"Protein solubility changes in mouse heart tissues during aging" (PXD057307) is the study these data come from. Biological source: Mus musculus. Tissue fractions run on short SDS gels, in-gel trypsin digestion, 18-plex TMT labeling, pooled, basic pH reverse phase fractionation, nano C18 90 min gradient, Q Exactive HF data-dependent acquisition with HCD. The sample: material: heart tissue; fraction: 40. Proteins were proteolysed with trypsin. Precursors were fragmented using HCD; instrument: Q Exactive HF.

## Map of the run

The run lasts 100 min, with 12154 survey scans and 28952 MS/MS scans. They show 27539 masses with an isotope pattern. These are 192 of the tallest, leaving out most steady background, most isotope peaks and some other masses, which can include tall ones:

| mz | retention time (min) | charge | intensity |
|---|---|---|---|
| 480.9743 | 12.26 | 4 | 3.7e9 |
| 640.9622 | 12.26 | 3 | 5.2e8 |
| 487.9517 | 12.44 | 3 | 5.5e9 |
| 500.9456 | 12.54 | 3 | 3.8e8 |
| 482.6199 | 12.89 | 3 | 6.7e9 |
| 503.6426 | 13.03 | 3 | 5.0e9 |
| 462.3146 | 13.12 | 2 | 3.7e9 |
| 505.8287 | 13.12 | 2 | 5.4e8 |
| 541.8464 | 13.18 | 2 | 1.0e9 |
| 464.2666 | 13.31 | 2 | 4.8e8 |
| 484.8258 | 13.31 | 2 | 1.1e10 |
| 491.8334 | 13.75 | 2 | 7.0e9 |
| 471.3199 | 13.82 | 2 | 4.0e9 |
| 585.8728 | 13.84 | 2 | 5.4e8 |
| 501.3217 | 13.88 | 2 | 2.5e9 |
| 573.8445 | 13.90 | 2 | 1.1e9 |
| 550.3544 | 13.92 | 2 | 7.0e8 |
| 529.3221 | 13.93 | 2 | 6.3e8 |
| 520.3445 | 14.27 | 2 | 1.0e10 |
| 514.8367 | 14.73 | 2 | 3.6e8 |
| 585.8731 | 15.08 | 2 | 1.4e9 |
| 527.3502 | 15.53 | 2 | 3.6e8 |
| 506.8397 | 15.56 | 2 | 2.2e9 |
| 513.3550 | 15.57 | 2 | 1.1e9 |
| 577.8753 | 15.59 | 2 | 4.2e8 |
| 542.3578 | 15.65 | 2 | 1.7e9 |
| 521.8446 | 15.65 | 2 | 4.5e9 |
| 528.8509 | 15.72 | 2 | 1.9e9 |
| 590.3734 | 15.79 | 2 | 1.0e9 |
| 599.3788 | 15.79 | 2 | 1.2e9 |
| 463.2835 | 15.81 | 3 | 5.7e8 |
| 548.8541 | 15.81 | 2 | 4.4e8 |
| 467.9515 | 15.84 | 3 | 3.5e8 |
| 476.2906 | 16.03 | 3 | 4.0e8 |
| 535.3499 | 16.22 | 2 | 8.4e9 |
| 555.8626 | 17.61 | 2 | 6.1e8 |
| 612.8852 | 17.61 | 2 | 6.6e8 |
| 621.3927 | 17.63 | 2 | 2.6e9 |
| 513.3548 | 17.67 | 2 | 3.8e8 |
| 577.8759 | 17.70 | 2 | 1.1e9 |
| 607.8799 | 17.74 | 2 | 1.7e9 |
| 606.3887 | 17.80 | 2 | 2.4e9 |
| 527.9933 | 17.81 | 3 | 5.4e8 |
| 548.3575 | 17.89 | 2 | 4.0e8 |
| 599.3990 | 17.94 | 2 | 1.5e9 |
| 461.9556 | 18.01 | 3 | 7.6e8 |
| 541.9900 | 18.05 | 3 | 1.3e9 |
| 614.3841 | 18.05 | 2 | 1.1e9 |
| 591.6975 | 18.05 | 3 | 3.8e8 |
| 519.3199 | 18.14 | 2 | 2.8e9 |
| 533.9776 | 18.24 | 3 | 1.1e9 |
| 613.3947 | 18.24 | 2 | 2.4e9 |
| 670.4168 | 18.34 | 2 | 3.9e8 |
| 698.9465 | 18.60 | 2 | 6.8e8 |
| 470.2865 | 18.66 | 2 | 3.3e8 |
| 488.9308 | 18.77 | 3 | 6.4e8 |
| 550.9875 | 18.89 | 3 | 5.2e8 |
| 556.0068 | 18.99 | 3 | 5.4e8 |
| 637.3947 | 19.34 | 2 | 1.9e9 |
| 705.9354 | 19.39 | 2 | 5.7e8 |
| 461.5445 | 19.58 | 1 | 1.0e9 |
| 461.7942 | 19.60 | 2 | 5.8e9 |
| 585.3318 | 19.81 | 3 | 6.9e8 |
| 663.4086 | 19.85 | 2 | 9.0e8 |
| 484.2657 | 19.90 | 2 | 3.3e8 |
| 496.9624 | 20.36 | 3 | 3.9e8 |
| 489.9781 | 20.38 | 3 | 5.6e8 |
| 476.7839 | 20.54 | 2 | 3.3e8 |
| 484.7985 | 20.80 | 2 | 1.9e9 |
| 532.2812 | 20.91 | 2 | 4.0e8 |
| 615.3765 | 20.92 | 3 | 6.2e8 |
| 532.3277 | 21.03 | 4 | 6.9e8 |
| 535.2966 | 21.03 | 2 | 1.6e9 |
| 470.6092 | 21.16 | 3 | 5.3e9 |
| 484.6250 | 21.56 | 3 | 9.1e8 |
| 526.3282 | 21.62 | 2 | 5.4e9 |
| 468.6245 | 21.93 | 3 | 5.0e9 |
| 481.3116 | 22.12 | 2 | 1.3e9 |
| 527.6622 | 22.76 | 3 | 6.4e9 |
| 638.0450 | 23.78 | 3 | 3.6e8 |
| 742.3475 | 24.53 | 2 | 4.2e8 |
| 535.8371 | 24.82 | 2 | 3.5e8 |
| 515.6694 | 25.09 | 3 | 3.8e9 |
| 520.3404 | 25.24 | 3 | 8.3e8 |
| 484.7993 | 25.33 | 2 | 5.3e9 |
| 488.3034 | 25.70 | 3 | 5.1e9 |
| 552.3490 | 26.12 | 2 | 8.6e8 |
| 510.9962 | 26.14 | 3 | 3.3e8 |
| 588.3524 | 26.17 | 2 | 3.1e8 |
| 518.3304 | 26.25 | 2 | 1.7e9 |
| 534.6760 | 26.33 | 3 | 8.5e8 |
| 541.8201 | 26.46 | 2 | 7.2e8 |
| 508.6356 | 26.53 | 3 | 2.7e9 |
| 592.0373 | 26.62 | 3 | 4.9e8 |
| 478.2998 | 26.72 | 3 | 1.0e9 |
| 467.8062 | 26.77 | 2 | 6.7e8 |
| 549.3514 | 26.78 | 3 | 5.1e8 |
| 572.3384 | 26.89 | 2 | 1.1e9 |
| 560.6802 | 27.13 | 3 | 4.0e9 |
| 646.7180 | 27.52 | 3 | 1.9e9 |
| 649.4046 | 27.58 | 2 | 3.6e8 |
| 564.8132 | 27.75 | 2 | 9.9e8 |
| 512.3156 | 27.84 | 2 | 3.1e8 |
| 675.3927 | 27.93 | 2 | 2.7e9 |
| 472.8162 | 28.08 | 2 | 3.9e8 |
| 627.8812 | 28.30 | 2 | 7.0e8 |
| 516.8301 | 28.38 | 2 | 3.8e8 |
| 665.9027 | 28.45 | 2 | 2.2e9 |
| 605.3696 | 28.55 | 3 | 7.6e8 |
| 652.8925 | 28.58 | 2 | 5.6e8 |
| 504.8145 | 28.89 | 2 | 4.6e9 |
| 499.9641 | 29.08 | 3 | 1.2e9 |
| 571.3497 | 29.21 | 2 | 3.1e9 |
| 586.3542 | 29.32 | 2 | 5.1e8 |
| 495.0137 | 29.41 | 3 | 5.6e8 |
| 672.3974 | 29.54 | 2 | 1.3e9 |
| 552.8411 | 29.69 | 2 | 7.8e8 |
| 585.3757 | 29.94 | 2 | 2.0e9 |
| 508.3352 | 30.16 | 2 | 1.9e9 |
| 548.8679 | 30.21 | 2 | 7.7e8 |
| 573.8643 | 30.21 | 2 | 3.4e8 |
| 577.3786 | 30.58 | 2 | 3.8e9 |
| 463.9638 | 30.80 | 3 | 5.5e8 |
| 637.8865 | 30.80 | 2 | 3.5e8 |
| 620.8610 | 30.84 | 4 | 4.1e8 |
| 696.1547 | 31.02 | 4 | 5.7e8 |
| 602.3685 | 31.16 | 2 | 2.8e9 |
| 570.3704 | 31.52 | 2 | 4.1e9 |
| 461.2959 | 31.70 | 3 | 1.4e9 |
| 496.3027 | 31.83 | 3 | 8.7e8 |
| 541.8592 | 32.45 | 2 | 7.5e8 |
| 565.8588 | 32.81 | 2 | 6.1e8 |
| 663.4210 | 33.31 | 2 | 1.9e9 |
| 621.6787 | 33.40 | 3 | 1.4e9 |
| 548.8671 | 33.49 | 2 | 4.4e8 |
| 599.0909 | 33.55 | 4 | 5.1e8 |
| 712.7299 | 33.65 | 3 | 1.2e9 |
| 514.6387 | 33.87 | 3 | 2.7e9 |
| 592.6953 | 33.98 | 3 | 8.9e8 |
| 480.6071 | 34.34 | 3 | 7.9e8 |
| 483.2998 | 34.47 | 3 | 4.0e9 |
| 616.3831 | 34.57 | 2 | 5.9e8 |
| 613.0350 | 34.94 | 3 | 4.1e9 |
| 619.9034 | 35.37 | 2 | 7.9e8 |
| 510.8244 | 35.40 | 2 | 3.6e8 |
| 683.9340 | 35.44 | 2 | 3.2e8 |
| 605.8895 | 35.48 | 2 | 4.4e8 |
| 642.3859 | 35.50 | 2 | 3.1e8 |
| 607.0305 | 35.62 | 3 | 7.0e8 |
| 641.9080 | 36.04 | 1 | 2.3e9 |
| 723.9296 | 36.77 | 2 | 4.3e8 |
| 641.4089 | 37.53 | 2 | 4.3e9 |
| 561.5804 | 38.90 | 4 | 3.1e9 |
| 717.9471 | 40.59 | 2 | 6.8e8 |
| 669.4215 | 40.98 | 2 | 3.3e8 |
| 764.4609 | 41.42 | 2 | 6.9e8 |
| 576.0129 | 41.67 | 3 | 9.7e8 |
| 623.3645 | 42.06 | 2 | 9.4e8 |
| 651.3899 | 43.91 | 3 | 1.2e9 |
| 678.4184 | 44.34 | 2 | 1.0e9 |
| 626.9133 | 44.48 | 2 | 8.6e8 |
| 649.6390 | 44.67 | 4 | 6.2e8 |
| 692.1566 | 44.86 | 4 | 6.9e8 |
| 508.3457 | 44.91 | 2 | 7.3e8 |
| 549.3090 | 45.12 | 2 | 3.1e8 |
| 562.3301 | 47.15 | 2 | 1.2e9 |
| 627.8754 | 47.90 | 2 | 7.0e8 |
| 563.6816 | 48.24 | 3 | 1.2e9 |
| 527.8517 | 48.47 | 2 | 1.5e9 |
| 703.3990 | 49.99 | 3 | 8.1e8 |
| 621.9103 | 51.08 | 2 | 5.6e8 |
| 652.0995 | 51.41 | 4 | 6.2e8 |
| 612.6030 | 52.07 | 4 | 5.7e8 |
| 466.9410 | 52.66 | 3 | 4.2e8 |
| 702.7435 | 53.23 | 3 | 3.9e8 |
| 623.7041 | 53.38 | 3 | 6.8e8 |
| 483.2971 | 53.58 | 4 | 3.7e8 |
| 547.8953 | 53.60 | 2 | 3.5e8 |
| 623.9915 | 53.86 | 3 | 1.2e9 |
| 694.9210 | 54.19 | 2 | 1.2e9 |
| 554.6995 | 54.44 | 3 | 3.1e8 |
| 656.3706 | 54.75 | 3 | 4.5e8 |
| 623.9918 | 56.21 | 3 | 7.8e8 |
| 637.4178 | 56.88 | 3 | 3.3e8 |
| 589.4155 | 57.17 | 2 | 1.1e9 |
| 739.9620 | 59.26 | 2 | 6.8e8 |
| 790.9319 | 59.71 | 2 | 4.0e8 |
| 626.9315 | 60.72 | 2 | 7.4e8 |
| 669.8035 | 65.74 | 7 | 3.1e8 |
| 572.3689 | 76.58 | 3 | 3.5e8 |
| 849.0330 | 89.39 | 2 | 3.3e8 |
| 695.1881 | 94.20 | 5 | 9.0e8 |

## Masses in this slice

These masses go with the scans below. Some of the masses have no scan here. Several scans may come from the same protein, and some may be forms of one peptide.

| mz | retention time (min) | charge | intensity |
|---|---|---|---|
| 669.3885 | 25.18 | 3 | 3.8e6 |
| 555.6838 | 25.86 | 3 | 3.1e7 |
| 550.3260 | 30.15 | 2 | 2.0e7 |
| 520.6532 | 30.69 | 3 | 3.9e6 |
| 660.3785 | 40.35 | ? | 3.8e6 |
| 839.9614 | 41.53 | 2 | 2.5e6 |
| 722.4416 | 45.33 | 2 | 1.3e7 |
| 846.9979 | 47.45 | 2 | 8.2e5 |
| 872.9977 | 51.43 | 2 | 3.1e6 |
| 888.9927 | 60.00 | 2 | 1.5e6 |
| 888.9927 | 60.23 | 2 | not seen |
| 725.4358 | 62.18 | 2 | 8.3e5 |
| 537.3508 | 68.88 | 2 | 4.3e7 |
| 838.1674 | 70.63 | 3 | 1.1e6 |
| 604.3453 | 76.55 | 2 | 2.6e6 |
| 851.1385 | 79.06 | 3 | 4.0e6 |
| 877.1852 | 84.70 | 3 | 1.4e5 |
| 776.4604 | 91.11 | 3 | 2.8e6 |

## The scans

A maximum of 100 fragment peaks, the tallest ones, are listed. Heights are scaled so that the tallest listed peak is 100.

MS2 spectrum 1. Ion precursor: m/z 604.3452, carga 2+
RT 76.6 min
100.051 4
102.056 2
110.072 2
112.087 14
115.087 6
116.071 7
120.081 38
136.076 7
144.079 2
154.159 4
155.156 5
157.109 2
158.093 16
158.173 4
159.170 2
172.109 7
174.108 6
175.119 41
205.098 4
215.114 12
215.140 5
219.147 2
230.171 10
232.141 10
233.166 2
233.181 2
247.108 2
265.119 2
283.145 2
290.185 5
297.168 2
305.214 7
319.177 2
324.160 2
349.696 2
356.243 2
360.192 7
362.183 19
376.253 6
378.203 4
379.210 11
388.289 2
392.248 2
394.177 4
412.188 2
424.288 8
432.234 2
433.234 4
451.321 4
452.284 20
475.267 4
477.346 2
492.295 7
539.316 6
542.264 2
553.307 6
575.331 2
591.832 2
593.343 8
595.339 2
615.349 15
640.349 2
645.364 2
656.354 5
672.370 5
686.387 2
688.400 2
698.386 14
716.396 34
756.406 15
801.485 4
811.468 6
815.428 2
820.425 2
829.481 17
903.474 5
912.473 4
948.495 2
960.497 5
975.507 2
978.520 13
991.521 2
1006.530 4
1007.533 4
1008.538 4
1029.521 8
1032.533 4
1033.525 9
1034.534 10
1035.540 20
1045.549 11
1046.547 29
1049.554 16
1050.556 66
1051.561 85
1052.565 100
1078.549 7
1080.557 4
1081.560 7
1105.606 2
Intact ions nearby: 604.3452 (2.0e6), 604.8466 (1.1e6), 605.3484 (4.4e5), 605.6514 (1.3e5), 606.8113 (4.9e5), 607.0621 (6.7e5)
Suggested sequence: [TMTpro]-FYTLFGR, 0.99
Identified fragments:
m/z 112.087: imm R-NH3
m/z 120.081: imm F
m/z 136.076: imm Y
m/z 157.109: y1-H2O
m/z 158.093: y1-NH3
m/z 175.119: y1
m/z 215.114: y2-NH3
m/z 232.141: y2
m/z 305.214: tag ion
m/z 360.192: internal YTL-H2O
m/z 362.183: y3-NH3
m/z 378.203: internal YTL
m/z 379.210: y3
m/z 424.288: a1
m/z 452.284: b1
m/z 475.267: y4-NH3
m/z 492.295: y4
m/z 575.331: y5-H2O
m/z 593.343: y5
m/z 595.339: precursor-H2O^2+
m/z 615.349: b2
m/z 688.400: a3
m/z 698.386: b3-H2O
m/z 716.396: b3
m/z 756.406: y6
m/z 801.485: a4
m/z 811.468: b4-H2O
m/z 829.481: b4

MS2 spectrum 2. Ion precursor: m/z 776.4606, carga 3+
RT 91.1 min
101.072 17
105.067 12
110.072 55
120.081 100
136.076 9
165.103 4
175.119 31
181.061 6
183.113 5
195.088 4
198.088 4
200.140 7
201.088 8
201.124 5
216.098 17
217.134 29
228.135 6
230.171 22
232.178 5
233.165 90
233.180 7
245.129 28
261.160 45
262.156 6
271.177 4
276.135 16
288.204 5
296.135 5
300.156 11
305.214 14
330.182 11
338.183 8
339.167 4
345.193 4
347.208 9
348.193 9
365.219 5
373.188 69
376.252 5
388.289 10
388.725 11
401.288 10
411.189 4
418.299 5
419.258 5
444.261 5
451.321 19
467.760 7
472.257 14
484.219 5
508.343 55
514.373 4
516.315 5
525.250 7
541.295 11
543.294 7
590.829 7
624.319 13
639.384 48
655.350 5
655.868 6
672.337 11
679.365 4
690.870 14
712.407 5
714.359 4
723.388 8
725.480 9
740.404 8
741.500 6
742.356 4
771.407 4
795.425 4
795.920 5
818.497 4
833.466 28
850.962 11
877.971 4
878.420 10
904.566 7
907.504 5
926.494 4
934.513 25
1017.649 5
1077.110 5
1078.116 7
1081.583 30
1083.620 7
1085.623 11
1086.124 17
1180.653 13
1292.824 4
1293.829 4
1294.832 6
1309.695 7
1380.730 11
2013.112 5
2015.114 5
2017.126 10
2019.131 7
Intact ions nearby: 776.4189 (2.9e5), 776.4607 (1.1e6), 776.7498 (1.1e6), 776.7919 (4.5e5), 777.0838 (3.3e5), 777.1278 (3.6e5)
Suggested sequence: [TMTpro]-NNTEDK[TMTpro]LYNLLLLR, 0.90
Identified fragments:
m/z 136.076: imm Y
m/z 175.119: y1
m/z 271.177: y2-NH3
m/z 288.204: y2
m/z 305.214: tag ion
m/z 401.288: y3
m/z 419.258: b1
m/z 514.373: y4
m/z 655.868: b6^2+
m/z 712.407: b7^2+
m/z 725.480: y9^2+
m/z 741.500: y6
m/z 850.962: b9^2+
m/z 878.420: b5
m/z 904.566: y7
m/z 907.504: b10^2+
m/z 1017.649: y8

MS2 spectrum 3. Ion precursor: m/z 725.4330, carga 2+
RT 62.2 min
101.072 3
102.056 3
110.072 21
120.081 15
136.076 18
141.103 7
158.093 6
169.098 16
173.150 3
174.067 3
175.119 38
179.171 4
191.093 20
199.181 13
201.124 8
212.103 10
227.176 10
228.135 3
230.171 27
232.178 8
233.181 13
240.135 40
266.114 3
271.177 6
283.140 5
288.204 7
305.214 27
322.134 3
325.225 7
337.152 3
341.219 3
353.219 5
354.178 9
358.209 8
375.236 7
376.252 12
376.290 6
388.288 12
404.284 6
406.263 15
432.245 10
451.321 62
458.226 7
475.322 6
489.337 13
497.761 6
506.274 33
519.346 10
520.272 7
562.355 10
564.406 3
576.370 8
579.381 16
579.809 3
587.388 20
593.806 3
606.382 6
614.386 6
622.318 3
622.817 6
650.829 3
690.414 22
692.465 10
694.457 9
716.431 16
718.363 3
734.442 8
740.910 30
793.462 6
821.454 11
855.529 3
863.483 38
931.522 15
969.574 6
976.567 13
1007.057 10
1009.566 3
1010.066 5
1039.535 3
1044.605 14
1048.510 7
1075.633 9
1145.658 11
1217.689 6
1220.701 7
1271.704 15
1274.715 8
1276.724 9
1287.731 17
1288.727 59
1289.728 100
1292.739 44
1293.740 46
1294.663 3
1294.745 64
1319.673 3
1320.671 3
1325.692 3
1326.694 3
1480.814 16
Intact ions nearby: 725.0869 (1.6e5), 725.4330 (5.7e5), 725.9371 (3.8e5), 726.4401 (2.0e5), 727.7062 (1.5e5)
Suggested sequence: [TMTpro]-TLSQELVSLR, 0.99
Identified fragments:
m/z 101.072: imm Q
m/z 102.056: imm E
m/z 158.093: y1-NH3
m/z 175.119: y1
m/z 271.177: y2-NH3
m/z 288.204: y2
m/z 305.214: tag ion
m/z 358.209: y3-NH3
m/z 375.236: y3
m/z 406.263: b1
m/z 519.346: b2
m/z 587.388: y5
m/z 606.382: b3
m/z 716.431: y6
m/z 734.442: b4
m/z 863.483: b5
m/z 931.522: y8
m/z 976.567: b6
m/z 1044.605: y9
m/z 1075.633: b7

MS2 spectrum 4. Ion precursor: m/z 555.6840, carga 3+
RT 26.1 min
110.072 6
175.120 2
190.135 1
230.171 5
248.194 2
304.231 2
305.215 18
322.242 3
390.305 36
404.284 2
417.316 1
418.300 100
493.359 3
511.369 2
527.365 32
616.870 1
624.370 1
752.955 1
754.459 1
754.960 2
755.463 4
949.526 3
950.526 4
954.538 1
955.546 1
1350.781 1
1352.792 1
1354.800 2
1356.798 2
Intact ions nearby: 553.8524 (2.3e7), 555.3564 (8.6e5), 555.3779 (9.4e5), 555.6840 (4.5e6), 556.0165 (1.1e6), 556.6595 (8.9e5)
Suggested sequence: [TMTpro]-VAAQGEVVRK[TMTpro], 0.60
Identified fragments:
m/z 305.215: tag ion
m/z 404.284: b1

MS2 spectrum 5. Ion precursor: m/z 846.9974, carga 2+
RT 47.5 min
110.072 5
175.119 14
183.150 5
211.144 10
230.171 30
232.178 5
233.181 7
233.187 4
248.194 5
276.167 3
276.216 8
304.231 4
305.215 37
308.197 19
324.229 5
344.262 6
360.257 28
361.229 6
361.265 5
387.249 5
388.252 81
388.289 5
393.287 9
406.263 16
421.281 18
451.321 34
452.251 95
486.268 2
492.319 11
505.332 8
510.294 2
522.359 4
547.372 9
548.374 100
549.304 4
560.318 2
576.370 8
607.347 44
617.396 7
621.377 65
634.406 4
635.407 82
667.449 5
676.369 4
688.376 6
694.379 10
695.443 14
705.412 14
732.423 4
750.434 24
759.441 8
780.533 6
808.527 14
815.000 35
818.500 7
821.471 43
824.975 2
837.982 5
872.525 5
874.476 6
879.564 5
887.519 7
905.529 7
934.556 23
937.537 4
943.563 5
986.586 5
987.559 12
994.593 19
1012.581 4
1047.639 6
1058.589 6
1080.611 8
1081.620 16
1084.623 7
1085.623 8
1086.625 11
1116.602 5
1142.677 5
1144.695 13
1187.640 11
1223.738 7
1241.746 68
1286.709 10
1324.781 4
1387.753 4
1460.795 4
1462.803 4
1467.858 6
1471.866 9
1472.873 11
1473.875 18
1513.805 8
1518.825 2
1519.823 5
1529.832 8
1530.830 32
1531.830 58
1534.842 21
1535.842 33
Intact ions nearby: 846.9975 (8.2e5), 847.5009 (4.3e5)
Suggested sequence: [TMTpro]-M[Oxidation]PPLIADSPK[TMTpro], 0.99
Identified fragments:
m/z 305.215: tag ion
m/z 308.197: internal PPL
m/z 324.229: internal PLI
m/z 421.281: internal PPLI
m/z 451.321: y1
m/z 452.251: b1
m/z 492.319: internal PPLIA
m/z 510.294: internal PLIAD
m/z 548.374: y2
m/z 549.304: b2
m/z 607.347: internal PPLIAD
m/z 617.396: y3-H2O
m/z 621.377: y9^2+
m/z 635.407: y3
m/z 695.443: b4-CH4SO
m/z 732.423: y4-H2O
m/z 750.434: y4
m/z 759.441: b4
m/z 808.527: b5-CH4SO
m/z 815.000: precursor-CH4SO^2+
m/z 821.471: y5
m/z 872.525: b5
m/z 879.564: b6-CH4SO
m/z 934.556: y6
m/z 943.563: b6
m/z 994.593: b7-CH4SO
m/z 1047.639: y7
m/z 1058.589: b7
m/z 1081.620: b8-CH4SO
m/z 1144.695: y8
m/z 1223.738: y9-H2O
m/z 1241.746: y9

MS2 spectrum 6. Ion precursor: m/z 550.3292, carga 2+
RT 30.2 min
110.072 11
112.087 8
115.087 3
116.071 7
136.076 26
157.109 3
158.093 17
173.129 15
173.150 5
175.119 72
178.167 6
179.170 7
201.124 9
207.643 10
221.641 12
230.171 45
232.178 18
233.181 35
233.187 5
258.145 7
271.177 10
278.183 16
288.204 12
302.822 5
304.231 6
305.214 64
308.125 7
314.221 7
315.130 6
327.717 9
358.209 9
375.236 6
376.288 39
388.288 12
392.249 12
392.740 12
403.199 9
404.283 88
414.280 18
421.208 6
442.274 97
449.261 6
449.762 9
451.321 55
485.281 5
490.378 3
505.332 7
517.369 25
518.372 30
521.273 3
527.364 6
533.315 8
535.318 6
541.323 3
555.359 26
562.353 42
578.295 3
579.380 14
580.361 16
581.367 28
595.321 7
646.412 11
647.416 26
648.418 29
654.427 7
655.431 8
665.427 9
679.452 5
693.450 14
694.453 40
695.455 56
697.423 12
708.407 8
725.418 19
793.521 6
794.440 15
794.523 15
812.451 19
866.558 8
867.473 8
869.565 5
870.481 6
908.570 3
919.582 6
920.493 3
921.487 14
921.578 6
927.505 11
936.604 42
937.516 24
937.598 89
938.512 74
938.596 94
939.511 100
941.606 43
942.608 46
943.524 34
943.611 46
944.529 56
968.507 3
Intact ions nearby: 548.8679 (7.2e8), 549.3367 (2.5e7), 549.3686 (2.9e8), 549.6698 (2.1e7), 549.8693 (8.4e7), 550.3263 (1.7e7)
Suggested sequence: [TMTpro]-SIGYSIR, 0.90
Identified fragments:
m/z 112.087: imm R-NH3
m/z 136.076: imm Y
m/z 157.109: y1-H2O
m/z 158.093: y1-NH3
m/z 175.119: y1
m/z 271.177: y2-NH3
m/z 288.204: y2
m/z 305.214: tag ion
m/z 358.209: y3-NH3
m/z 375.236: y3
m/z 392.249: b1
m/z 505.332: b2
m/z 521.273: y4-NH3
m/z 541.323: precursor-H2O^2+
m/z 562.353: b3
m/z 578.295: y5-NH3
m/z 595.321: y5
m/z 697.423: a4
m/z 708.407: y6
m/z 725.418: b4
m/z 794.440: b5-H2O
m/z 812.451: b5

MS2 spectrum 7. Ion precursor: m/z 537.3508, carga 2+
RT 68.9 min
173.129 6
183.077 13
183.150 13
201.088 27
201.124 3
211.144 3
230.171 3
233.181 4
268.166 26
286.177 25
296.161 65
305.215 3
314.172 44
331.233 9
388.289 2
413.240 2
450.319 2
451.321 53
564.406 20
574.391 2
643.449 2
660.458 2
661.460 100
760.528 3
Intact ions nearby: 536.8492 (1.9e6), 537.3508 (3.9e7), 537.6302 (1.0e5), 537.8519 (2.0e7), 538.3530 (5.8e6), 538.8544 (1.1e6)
Suggested sequence: [Acetyl]-ASLVPLK[TMTpro], 0.99
Identified fragments:
m/z 173.129: internal SL-CO
m/z 183.077: b2-H2O
m/z 183.150: internal PL-CO
m/z 201.088: b2
m/z 201.124: internal SL
m/z 211.144: internal PL
m/z 286.177: a3
m/z 296.161: b3-H2O
m/z 305.215: tag ion
m/z 314.172: b3
m/z 413.240: b4
m/z 451.321: y1
m/z 564.406: y2
m/z 643.449: y3-H2O
m/z 661.460: y3
m/z 760.528: y4

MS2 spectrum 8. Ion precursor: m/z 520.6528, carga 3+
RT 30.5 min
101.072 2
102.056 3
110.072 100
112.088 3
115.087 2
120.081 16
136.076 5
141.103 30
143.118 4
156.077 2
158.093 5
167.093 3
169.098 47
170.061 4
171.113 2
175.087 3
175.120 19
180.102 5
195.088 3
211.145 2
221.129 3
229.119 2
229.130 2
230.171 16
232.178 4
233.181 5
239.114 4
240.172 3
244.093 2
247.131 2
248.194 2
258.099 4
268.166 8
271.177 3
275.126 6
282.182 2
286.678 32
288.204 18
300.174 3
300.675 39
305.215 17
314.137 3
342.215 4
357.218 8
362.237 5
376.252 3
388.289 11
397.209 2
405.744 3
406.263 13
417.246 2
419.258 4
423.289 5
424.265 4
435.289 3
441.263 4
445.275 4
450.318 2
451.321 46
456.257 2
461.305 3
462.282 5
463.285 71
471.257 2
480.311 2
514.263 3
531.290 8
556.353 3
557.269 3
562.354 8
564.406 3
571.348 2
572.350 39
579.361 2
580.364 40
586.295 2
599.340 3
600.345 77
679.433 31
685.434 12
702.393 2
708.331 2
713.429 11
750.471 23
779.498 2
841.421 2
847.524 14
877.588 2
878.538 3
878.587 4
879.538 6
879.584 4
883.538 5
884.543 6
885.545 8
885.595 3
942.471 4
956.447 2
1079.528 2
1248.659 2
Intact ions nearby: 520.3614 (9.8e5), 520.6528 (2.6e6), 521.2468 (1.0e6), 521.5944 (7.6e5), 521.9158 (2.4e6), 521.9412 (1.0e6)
Suggested sequence: [TMTpro]-TGHLPAVEK[TMTpro], 0.99
Identified fragments:
m/z 102.056: imm E
m/z 110.072: imm H
m/z 141.103: internal PA-CO
m/z 143.118: internal AV-CO
m/z 167.093: internal GH-CO
m/z 169.098: internal PA
m/z 171.113: internal AV
m/z 195.088: internal GH
m/z 211.145: internal LP
m/z 229.119: internal VE
m/z 268.166: internal PAV
m/z 282.182: internal LPA
m/z 300.675: b3^2+
m/z 305.215: tag ion
m/z 357.218: b4^2+
m/z 397.209: internal PAVE
m/z 405.744: b5^2+
m/z 406.263: b1
m/z 424.265: y5^2+
m/z 435.289: a2
m/z 441.263: b6^2+
m/z 445.275: b2-H2O
m/z 451.321: y1
m/z 463.285: b2
m/z 562.354: y2-H2O
m/z 572.350: a3
m/z 580.364: y2
m/z 600.345: b3
m/z 679.433: y3
m/z 685.434: a4
m/z 713.429: b4
m/z 750.471: y4
m/z 847.524: y5

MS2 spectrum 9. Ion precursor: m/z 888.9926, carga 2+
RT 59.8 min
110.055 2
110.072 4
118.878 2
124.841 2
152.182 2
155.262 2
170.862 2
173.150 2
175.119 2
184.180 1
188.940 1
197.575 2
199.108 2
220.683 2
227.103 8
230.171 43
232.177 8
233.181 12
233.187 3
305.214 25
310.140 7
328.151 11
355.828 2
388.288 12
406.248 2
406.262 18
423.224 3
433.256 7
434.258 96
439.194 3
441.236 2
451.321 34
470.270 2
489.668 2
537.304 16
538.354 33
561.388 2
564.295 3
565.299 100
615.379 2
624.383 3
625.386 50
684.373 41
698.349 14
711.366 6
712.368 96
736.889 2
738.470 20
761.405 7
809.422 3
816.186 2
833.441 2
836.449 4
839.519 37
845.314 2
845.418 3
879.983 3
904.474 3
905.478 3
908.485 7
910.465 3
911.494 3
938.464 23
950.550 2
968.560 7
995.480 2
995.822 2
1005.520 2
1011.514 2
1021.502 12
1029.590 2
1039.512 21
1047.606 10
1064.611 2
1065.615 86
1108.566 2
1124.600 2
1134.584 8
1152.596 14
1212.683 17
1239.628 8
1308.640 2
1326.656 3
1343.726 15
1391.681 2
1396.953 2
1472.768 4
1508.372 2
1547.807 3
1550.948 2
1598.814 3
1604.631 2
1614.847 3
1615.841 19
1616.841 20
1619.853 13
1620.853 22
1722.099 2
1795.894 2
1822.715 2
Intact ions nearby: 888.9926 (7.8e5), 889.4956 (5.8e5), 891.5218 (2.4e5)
Suggested sequence: [TMTpro]-EMFPETLSSK[TMTpro], 0.99
Identified fragments:
m/z 199.108: internal PE-CO
m/z 227.103: internal PE
m/z 305.214: tag ion
m/z 310.140: internal PET-H2O
m/z 328.151: internal PET
m/z 406.262: a1
m/z 434.258: b1
m/z 441.236: internal PETL
m/z 451.321: y1
m/z 537.304: a2
m/z 538.354: y2
m/z 565.299: b2
m/z 625.386: y3
m/z 684.373: a3
m/z 712.368: b3
m/z 738.470: y4
m/z 809.422: b4
m/z 839.519: y5
m/z 879.983: precursor-H2O^2+
m/z 910.465: a5
m/z 938.464: b5
m/z 950.550: y6-H2O
m/z 968.560: y6
m/z 1011.514: a6
m/z 1021.502: b6-H2O
m/z 1039.512: b6
m/z 1047.606: y7-H2O
m/z 1065.615: y7
m/z 1124.600: a7
m/z 1134.584: b7-H2O
m/z 1152.596: b7
m/z 1212.683: y8
m/z 1239.628: b8
m/z 1308.640: b9-H2O
m/z 1326.656: b9
m/z 1343.726: y9

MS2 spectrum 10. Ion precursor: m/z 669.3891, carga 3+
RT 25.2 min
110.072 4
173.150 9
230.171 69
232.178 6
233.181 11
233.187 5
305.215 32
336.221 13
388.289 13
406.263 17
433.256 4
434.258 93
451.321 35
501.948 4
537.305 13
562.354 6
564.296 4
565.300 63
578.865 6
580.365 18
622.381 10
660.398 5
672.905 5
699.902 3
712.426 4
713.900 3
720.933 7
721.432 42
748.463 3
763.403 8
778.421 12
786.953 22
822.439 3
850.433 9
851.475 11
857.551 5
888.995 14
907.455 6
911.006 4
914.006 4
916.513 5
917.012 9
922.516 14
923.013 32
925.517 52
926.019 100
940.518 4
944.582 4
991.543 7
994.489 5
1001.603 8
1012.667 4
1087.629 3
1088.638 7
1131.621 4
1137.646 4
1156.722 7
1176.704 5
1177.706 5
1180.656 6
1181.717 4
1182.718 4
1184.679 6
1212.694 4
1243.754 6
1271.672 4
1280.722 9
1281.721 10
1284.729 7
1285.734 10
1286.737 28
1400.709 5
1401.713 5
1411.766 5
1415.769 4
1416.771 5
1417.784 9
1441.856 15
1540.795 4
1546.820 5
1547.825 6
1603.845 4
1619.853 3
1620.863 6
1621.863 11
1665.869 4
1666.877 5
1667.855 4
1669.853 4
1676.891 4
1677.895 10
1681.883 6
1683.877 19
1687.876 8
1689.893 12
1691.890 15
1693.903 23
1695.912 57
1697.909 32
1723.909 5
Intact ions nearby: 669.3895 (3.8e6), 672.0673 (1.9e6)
Suggested sequence: [TMTpro]-EMPTSGSK[TMTpro]EK[TMTpro], 0.99
Identified fragments:
m/z 305.215: tag ion
m/z 406.263: a1
m/z 434.258: b1
m/z 451.321: y1
m/z 537.305: a2
m/z 562.354: y2-H2O
m/z 565.300: b2
m/z 578.865: y5^2+
m/z 580.365: y2
m/z 622.381: y6^2+
m/z 672.905: y7^2+
m/z 712.426: y8-H2O^2+
m/z 713.900: b8^2+
m/z 721.432: y8^2+
m/z 763.403: b4
m/z 778.421: b9^2+
m/z 786.953: y9^2+
m/z 822.439: a5
m/z 850.433: b5
m/z 907.455: b6
m/z 994.489: b7
m/z 1012.667: y3
m/z 1156.722: y5
m/z 1243.754: y6
m/z 1441.856: y8

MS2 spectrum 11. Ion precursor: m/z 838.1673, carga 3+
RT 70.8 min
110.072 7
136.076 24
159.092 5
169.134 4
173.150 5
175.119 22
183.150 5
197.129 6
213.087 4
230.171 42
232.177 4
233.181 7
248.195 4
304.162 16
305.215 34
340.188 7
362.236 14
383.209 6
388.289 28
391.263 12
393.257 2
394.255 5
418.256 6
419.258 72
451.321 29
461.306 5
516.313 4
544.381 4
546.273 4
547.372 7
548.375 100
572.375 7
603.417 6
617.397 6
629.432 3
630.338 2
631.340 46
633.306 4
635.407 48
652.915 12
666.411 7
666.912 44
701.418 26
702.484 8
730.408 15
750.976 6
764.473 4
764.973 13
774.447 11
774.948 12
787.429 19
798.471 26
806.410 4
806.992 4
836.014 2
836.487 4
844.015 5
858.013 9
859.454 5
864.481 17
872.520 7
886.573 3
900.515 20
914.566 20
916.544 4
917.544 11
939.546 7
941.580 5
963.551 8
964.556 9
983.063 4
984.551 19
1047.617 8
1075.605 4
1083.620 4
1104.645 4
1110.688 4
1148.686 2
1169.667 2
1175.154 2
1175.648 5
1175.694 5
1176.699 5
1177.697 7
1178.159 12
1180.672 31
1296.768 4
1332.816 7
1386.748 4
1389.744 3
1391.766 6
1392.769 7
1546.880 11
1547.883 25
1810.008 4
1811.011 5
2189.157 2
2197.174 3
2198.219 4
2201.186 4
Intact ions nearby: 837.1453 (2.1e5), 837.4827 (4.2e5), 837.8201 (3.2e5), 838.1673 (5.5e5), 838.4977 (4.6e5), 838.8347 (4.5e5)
Suggested sequence: [TMTpro]-NPDVGLK[TMTpro]PVWYSPK[TMTpro], 0.99
Identified fragments:
m/z 136.076: imm Y
m/z 159.092: imm W
m/z 169.134: internal PV-CO
m/z 197.129: internal PV
m/z 213.087: internal PD
m/z 305.215: tag ion
m/z 383.209: internal PVW
m/z 391.263: a1
m/z 419.258: b1
m/z 451.321: y1
m/z 516.313: b2
m/z 546.273: internal PVWY
m/z 548.375: y2
m/z 603.417: internal GLK[TMTpro]
m/z 617.397: y3-H2O
m/z 629.432: internal K[TMTpro]PV
m/z 631.340: b3
m/z 633.306: internal PVWYS
m/z 635.407: y3
m/z 666.912: b7^2+
m/z 702.484: internal VGLK[TMTpro]
m/z 730.408: b4
m/z 764.973: b9^2+
m/z 787.429: b5
m/z 798.471: y4
m/z 806.992: y8^2+
m/z 858.013: b10^2+
m/z 872.520: a6
m/z 900.515: b6
m/z 914.566: internal PDVGLK[TMTpro]
m/z 939.546: b11^2+
m/z 941.580: y11^2+
m/z 983.063: b12^2+
m/z 984.551: y5
m/z 1047.617: y13^2+
m/z 1083.620: y6
m/z 1180.672: y7
m/z 1332.816: b7
Likely co-fragmented peptide: [TMTpro]-GPLEYVPSAK[TMTpro]VEVVEER (3+, m/z 837.15): y1 175.119, y2 304.162, b3 572.375, b4 701.418, y7 859.454, b5 864.481, b6 963.551, y11 1546.880

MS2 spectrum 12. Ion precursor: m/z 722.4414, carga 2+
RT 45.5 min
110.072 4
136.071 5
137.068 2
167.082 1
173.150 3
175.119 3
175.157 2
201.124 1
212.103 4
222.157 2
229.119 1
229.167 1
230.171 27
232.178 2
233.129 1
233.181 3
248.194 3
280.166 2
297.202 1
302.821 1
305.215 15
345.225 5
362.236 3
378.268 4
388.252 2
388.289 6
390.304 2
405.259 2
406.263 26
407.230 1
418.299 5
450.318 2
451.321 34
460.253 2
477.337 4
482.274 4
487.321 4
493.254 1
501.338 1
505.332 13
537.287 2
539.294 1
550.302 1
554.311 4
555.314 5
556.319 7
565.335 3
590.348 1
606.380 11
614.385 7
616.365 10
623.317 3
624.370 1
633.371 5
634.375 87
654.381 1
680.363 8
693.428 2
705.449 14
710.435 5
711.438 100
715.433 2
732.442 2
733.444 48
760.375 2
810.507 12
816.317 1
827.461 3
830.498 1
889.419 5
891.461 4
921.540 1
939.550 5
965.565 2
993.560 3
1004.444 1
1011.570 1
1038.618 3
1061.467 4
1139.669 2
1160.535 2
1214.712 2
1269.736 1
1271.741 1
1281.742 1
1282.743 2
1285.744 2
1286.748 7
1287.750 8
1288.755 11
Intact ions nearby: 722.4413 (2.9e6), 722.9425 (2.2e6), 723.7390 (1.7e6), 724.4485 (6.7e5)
Suggested sequence: [TMTpro]-TVEVPYK[TMTpro], 0.99
Identified fragments:
m/z 201.124: internal VE-CO
m/z 229.119: internal VE
m/z 305.215: tag ion
m/z 378.268: a1
m/z 406.263: b1
m/z 451.321: y1
m/z 477.337: a2
m/z 487.321: b2-H2O
m/z 505.332: b2
m/z 606.380: a3
m/z 614.385: y2
m/z 616.365: b3-H2O
m/z 634.375: b3
m/z 693.428: y3-H2O
m/z 705.449: a4
m/z 711.438: y3
m/z 715.433: b4-H2O
m/z 733.444: b4
m/z 810.507: y4
m/z 830.498: b5
m/z 921.540: y5-H2O
m/z 939.550: y5
m/z 965.565: a6
m/z 993.560: b6
m/z 1038.618: y6

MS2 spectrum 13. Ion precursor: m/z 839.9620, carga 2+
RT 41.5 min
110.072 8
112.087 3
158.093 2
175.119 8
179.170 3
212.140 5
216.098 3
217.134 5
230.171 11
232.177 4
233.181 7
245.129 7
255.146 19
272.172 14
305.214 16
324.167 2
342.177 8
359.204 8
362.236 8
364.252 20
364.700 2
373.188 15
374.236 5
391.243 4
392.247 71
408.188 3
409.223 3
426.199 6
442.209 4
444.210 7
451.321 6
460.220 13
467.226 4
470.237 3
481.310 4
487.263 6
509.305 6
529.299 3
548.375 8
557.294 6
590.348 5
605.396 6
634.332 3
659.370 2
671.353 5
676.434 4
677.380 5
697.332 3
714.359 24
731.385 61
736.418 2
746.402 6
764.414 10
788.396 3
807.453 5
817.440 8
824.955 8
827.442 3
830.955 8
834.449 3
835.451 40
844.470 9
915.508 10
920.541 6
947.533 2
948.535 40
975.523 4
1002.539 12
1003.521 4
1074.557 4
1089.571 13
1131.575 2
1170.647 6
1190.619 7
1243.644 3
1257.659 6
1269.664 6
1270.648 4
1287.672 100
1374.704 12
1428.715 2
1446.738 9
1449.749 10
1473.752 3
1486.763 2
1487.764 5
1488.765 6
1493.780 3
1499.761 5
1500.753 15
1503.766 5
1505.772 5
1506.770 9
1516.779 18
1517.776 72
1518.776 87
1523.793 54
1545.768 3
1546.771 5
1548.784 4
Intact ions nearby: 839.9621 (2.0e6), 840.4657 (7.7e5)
Suggested sequence: [TMTpro]-SPTSSAIPFQSPR, 0.99
Identified fragments:
m/z 112.087: imm R-NH3
m/z 158.093: y1-NH3
m/z 175.119: y1
m/z 216.098: internal QS
m/z 217.134: internal PF-CO
m/z 245.129: internal PF
m/z 255.146: y2-NH3
m/z 272.172: y2
m/z 305.214: tag ion
m/z 342.177: y3-NH3
m/z 359.204: y3
m/z 364.252: a1
m/z 373.188: internal PFQ
m/z 392.247: b1
m/z 444.210: internal PTSSA
m/z 460.220: internal PFQS
m/z 470.237: y4-NH3
m/z 487.263: y4
m/z 557.294: internal PTSSAI
m/z 590.348: b3
m/z 634.332: y5
m/z 659.370: b4-H2O
m/z 677.380: b4
m/z 714.359: y6-NH3
m/z 731.385: y6
m/z 736.418: a5
m/z 746.402: b5-H2O
m/z 764.414: b5
m/z 807.453: a6
m/z 817.440: b6-H2O
m/z 827.442: y7-NH3
m/z 830.955: precursor-H2O^2+
m/z 835.451: b6
m/z 844.470: y7
m/z 915.508: y8
m/z 920.541: a7
m/z 948.535: b7
m/z 1002.539: y9
m/z 1089.571: y10
m/z 1190.619: y11
m/z 1269.664: y12-H2O
m/z 1270.648: y12-NH3
m/z 1287.672: y12
m/z 1487.764: b12-NH3
m/z 1488.765: b12-NH3 13C

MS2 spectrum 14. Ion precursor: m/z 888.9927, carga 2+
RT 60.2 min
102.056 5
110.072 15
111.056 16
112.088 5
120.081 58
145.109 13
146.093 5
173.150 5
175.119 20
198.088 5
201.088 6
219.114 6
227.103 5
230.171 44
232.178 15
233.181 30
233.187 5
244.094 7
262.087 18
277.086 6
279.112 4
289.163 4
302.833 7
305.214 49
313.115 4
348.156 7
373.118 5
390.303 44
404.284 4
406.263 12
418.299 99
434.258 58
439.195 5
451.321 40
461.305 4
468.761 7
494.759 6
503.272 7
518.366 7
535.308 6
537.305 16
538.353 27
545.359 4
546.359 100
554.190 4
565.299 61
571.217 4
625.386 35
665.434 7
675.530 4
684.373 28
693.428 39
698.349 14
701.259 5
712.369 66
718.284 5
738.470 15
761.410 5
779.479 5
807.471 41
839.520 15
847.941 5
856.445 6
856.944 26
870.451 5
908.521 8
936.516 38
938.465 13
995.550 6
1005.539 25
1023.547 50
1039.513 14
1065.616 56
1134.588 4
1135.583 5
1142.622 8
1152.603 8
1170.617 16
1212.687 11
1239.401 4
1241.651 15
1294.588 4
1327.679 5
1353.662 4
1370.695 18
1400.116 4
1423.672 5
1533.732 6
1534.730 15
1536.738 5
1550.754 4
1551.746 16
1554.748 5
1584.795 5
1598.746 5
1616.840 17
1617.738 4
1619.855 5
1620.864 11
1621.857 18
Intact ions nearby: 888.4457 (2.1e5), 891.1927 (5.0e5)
The same precursor as scan 9 and at about the same time. Recurring here: that scan's b7, y1, y2, y3, y4, y5, y7 and y8.
Suggested sequence: [TMTpro]-EMFPETLSSK[TMTpro], 0.99
Identified fragments:
m/z 102.056: imm E
m/z 120.081: imm F
m/z 305.214: tag ion
m/z 406.263: a1
m/z 434.258: b1
m/z 451.321: y1
m/z 537.305: a2
m/z 538.353: y2
m/z 565.299: b2
m/z 625.386: y3
m/z 684.373: a3
m/z 712.369: b3
m/z 738.470: y4
m/z 839.520: y5
m/z 938.465: b5
m/z 1039.513: b6
m/z 1065.616: y7
m/z 1134.588: b7-H2O
m/z 1135.583: b7-H2O 13C
m/z 1152.603: b7
m/z 1212.687: y8

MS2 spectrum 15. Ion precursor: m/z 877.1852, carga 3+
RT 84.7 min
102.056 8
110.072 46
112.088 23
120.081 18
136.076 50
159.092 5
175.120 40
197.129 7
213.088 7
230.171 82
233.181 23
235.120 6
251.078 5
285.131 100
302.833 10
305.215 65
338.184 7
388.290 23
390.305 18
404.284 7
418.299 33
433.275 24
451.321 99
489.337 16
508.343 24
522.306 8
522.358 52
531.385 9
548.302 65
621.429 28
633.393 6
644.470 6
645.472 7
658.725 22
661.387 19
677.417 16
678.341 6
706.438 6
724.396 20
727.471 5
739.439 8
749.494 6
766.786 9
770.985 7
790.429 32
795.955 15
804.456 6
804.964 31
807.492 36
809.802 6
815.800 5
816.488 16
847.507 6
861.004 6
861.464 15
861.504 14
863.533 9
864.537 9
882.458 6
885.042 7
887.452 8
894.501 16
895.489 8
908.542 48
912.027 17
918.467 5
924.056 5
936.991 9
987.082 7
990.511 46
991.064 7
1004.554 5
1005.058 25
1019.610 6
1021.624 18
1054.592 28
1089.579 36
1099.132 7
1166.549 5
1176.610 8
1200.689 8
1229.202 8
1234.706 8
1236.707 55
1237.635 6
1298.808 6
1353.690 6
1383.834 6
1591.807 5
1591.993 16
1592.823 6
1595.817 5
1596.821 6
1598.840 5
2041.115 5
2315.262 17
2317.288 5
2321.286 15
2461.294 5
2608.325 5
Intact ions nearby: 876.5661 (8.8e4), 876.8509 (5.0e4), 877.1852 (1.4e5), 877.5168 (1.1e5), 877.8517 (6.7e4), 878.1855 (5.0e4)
Suggested sequence: [TMTpro]-QDLEAEVSK[TMTpro]LTGEVAK[TMTpro], 0.99
Identified fragments:
m/z 102.056: imm E
m/z 305.215: tag ion
m/z 433.275: b1
m/z 451.321: y1
m/z 522.358: y2
m/z 548.302: b2
m/z 621.429: y3
m/z 633.393: a3
m/z 661.387: b3
m/z 727.471: y8^2+
m/z 770.985: y9^2+
m/z 790.429: b4
m/z 795.955: b9-H2O^2+
m/z 804.964: b9^2+
m/z 807.492: y5
m/z 861.464: b5
m/z 861.504: b10^2+
m/z 885.042: y11^2+
m/z 908.542: y6
m/z 912.027: b11^2+
m/z 990.511: b6
m/z 1005.058: b13^2+
m/z 1021.624: y7
m/z 1054.592: b14^2+
m/z 1089.579: b7
m/z 1099.132: y15^2+
m/z 1176.610: b8

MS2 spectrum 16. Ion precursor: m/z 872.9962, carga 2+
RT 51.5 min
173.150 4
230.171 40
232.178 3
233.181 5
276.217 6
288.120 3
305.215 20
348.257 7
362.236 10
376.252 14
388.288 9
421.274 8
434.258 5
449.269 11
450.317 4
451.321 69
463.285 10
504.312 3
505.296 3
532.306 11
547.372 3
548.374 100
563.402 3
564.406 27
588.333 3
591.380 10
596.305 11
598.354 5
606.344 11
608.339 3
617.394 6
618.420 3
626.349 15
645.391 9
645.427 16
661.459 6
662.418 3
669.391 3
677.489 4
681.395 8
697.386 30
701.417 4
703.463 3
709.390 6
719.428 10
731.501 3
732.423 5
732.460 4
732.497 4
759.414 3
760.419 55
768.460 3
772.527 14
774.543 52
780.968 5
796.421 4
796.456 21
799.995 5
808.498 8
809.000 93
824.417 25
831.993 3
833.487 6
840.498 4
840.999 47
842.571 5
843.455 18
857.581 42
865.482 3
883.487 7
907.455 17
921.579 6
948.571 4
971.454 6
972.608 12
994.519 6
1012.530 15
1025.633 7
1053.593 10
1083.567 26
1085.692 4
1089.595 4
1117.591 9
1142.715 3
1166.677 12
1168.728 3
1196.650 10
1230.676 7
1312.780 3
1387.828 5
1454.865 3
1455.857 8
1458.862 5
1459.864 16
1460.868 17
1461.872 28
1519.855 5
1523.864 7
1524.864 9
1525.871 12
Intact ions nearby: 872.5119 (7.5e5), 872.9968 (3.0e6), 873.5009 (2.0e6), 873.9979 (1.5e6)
Suggested sequence: [TMTpro]-GSM[Oxidation]IDM[Oxidation]PLLK[TMTpro], 0.99
Identified fragments:
m/z 305.215: tag ion
m/z 362.236: b1
m/z 421.274: a2
m/z 449.269: b2
m/z 451.321: y1
m/z 532.306: b3-CH4SO
m/z 564.406: y2
m/z 596.305: b3
m/z 645.391: b4-CH4SO
m/z 677.489: y3
m/z 681.395: a4
m/z 709.390: b4
m/z 760.419: b5-CH4SO
m/z 774.543: y4
m/z 796.421: a5
m/z 824.417: b5
m/z 840.999: precursor-CH4SO^2+
m/z 857.581: y5-CH4SO
m/z 907.455: b6-CH4SO
m/z 921.579: y5
m/z 971.454: b6
m/z 972.608: y6-CH4SO
m/z 1085.692: y7-CH4SO
m/z 1117.591: b8-CH4SO
m/z 1230.676: b9-CH4SO
Likely co-fragmented peptide: [TMTpro]-ASYAVSEAIPK[TMTpro] (2+, m/z 872.51): b2 463.285, y2 548.374, b3 626.349, y3 661.459, b4 697.386, y4 732.497, b5 796.456, b6 883.487, y6 948.571, b7 1012.530, b8 1083.567, b9 1196.650

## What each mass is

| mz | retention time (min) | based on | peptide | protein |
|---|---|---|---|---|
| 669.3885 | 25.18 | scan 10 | [TMTpro]-EMPTSGSK[TMTpro]EK[TMTpro] | Eprs1 |
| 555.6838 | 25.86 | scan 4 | [TMTpro]-VAAQGEVVRK[TMTpro] (uncertain) | Eprs1, if the peptide is right |
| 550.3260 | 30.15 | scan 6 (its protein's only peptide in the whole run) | [TMTpro]-SIGYSIR | Cdh5 (rests on one peptide) |
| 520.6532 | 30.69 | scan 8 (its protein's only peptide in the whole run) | [TMTpro]-TGHLPAVEK[TMTpro] | Anks1a (rests on one peptide) |
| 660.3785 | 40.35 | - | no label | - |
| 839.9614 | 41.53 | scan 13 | [TMTpro]-SPTSSAIPFQSPR | Mtus1 |
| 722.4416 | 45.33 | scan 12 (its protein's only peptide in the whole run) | [TMTpro]-TVEVPYK[TMTpro] | Gmpr (rests on one peptide) |
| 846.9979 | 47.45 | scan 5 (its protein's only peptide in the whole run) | [TMTpro]-M[Oxidation]PPLIADSPK[TMTpro] | Prkaa2 (rests on one peptide) |
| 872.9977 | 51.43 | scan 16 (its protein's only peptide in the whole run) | [TMTpro]-GSM[Oxidation]IDM[Oxidation]PLLK[TMTpro] | Clybl (rests on one peptide) |
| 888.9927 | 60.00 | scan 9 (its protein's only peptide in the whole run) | [TMTpro]-EMFPETLSSK[TMTpro] | Abcc9 (rests on one peptide) |
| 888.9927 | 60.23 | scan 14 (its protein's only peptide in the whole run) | [TMTpro]-EMFPETLSSK[TMTpro] | Abcc9 (rests on one peptide) |
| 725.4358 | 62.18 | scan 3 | [TMTpro]-TLSQELVSLR | Mtus1 |
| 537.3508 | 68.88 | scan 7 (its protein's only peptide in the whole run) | [Acetyl]-ASLVPLK[TMTpro] | Atp5mf (rests on one peptide) |
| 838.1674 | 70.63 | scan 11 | [TMTpro]-NPDVGLK[TMTpro]PVWYSPK[TMTpro] | Eprs1 |
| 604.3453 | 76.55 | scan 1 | [TMTpro]-FYTLFGR | Eprs1 |
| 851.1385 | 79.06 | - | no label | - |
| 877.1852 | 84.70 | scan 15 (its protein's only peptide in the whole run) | [TMTpro]-QDLEAEVSK[TMTpro]LTGEVAK[TMTpro] | Diaph1 (rests on one peptide) |
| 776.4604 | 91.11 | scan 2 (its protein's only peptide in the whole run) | [TMTpro]-NNTEDK[TMTpro]LYNLLLLR | Usp15 (rests on one peptide) |

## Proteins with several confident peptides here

- Scans 1, 10 and 11: 3 peptides of Bifunctional glutamate/proline--tRNA ligase (Eprs1, Q8CGC7). These scans cover residues 536-549, 709-718 and 1504-1510 of its 1512 residues. Scan 4 may belong here too.
- Scans 3 and 13: 2 peptides of Microtubule-associated tumor suppressor 1 homolog (Mtus1, Q5HZI1). These scans cover residues 892-901 and 1185-1197 of its 1210 residues.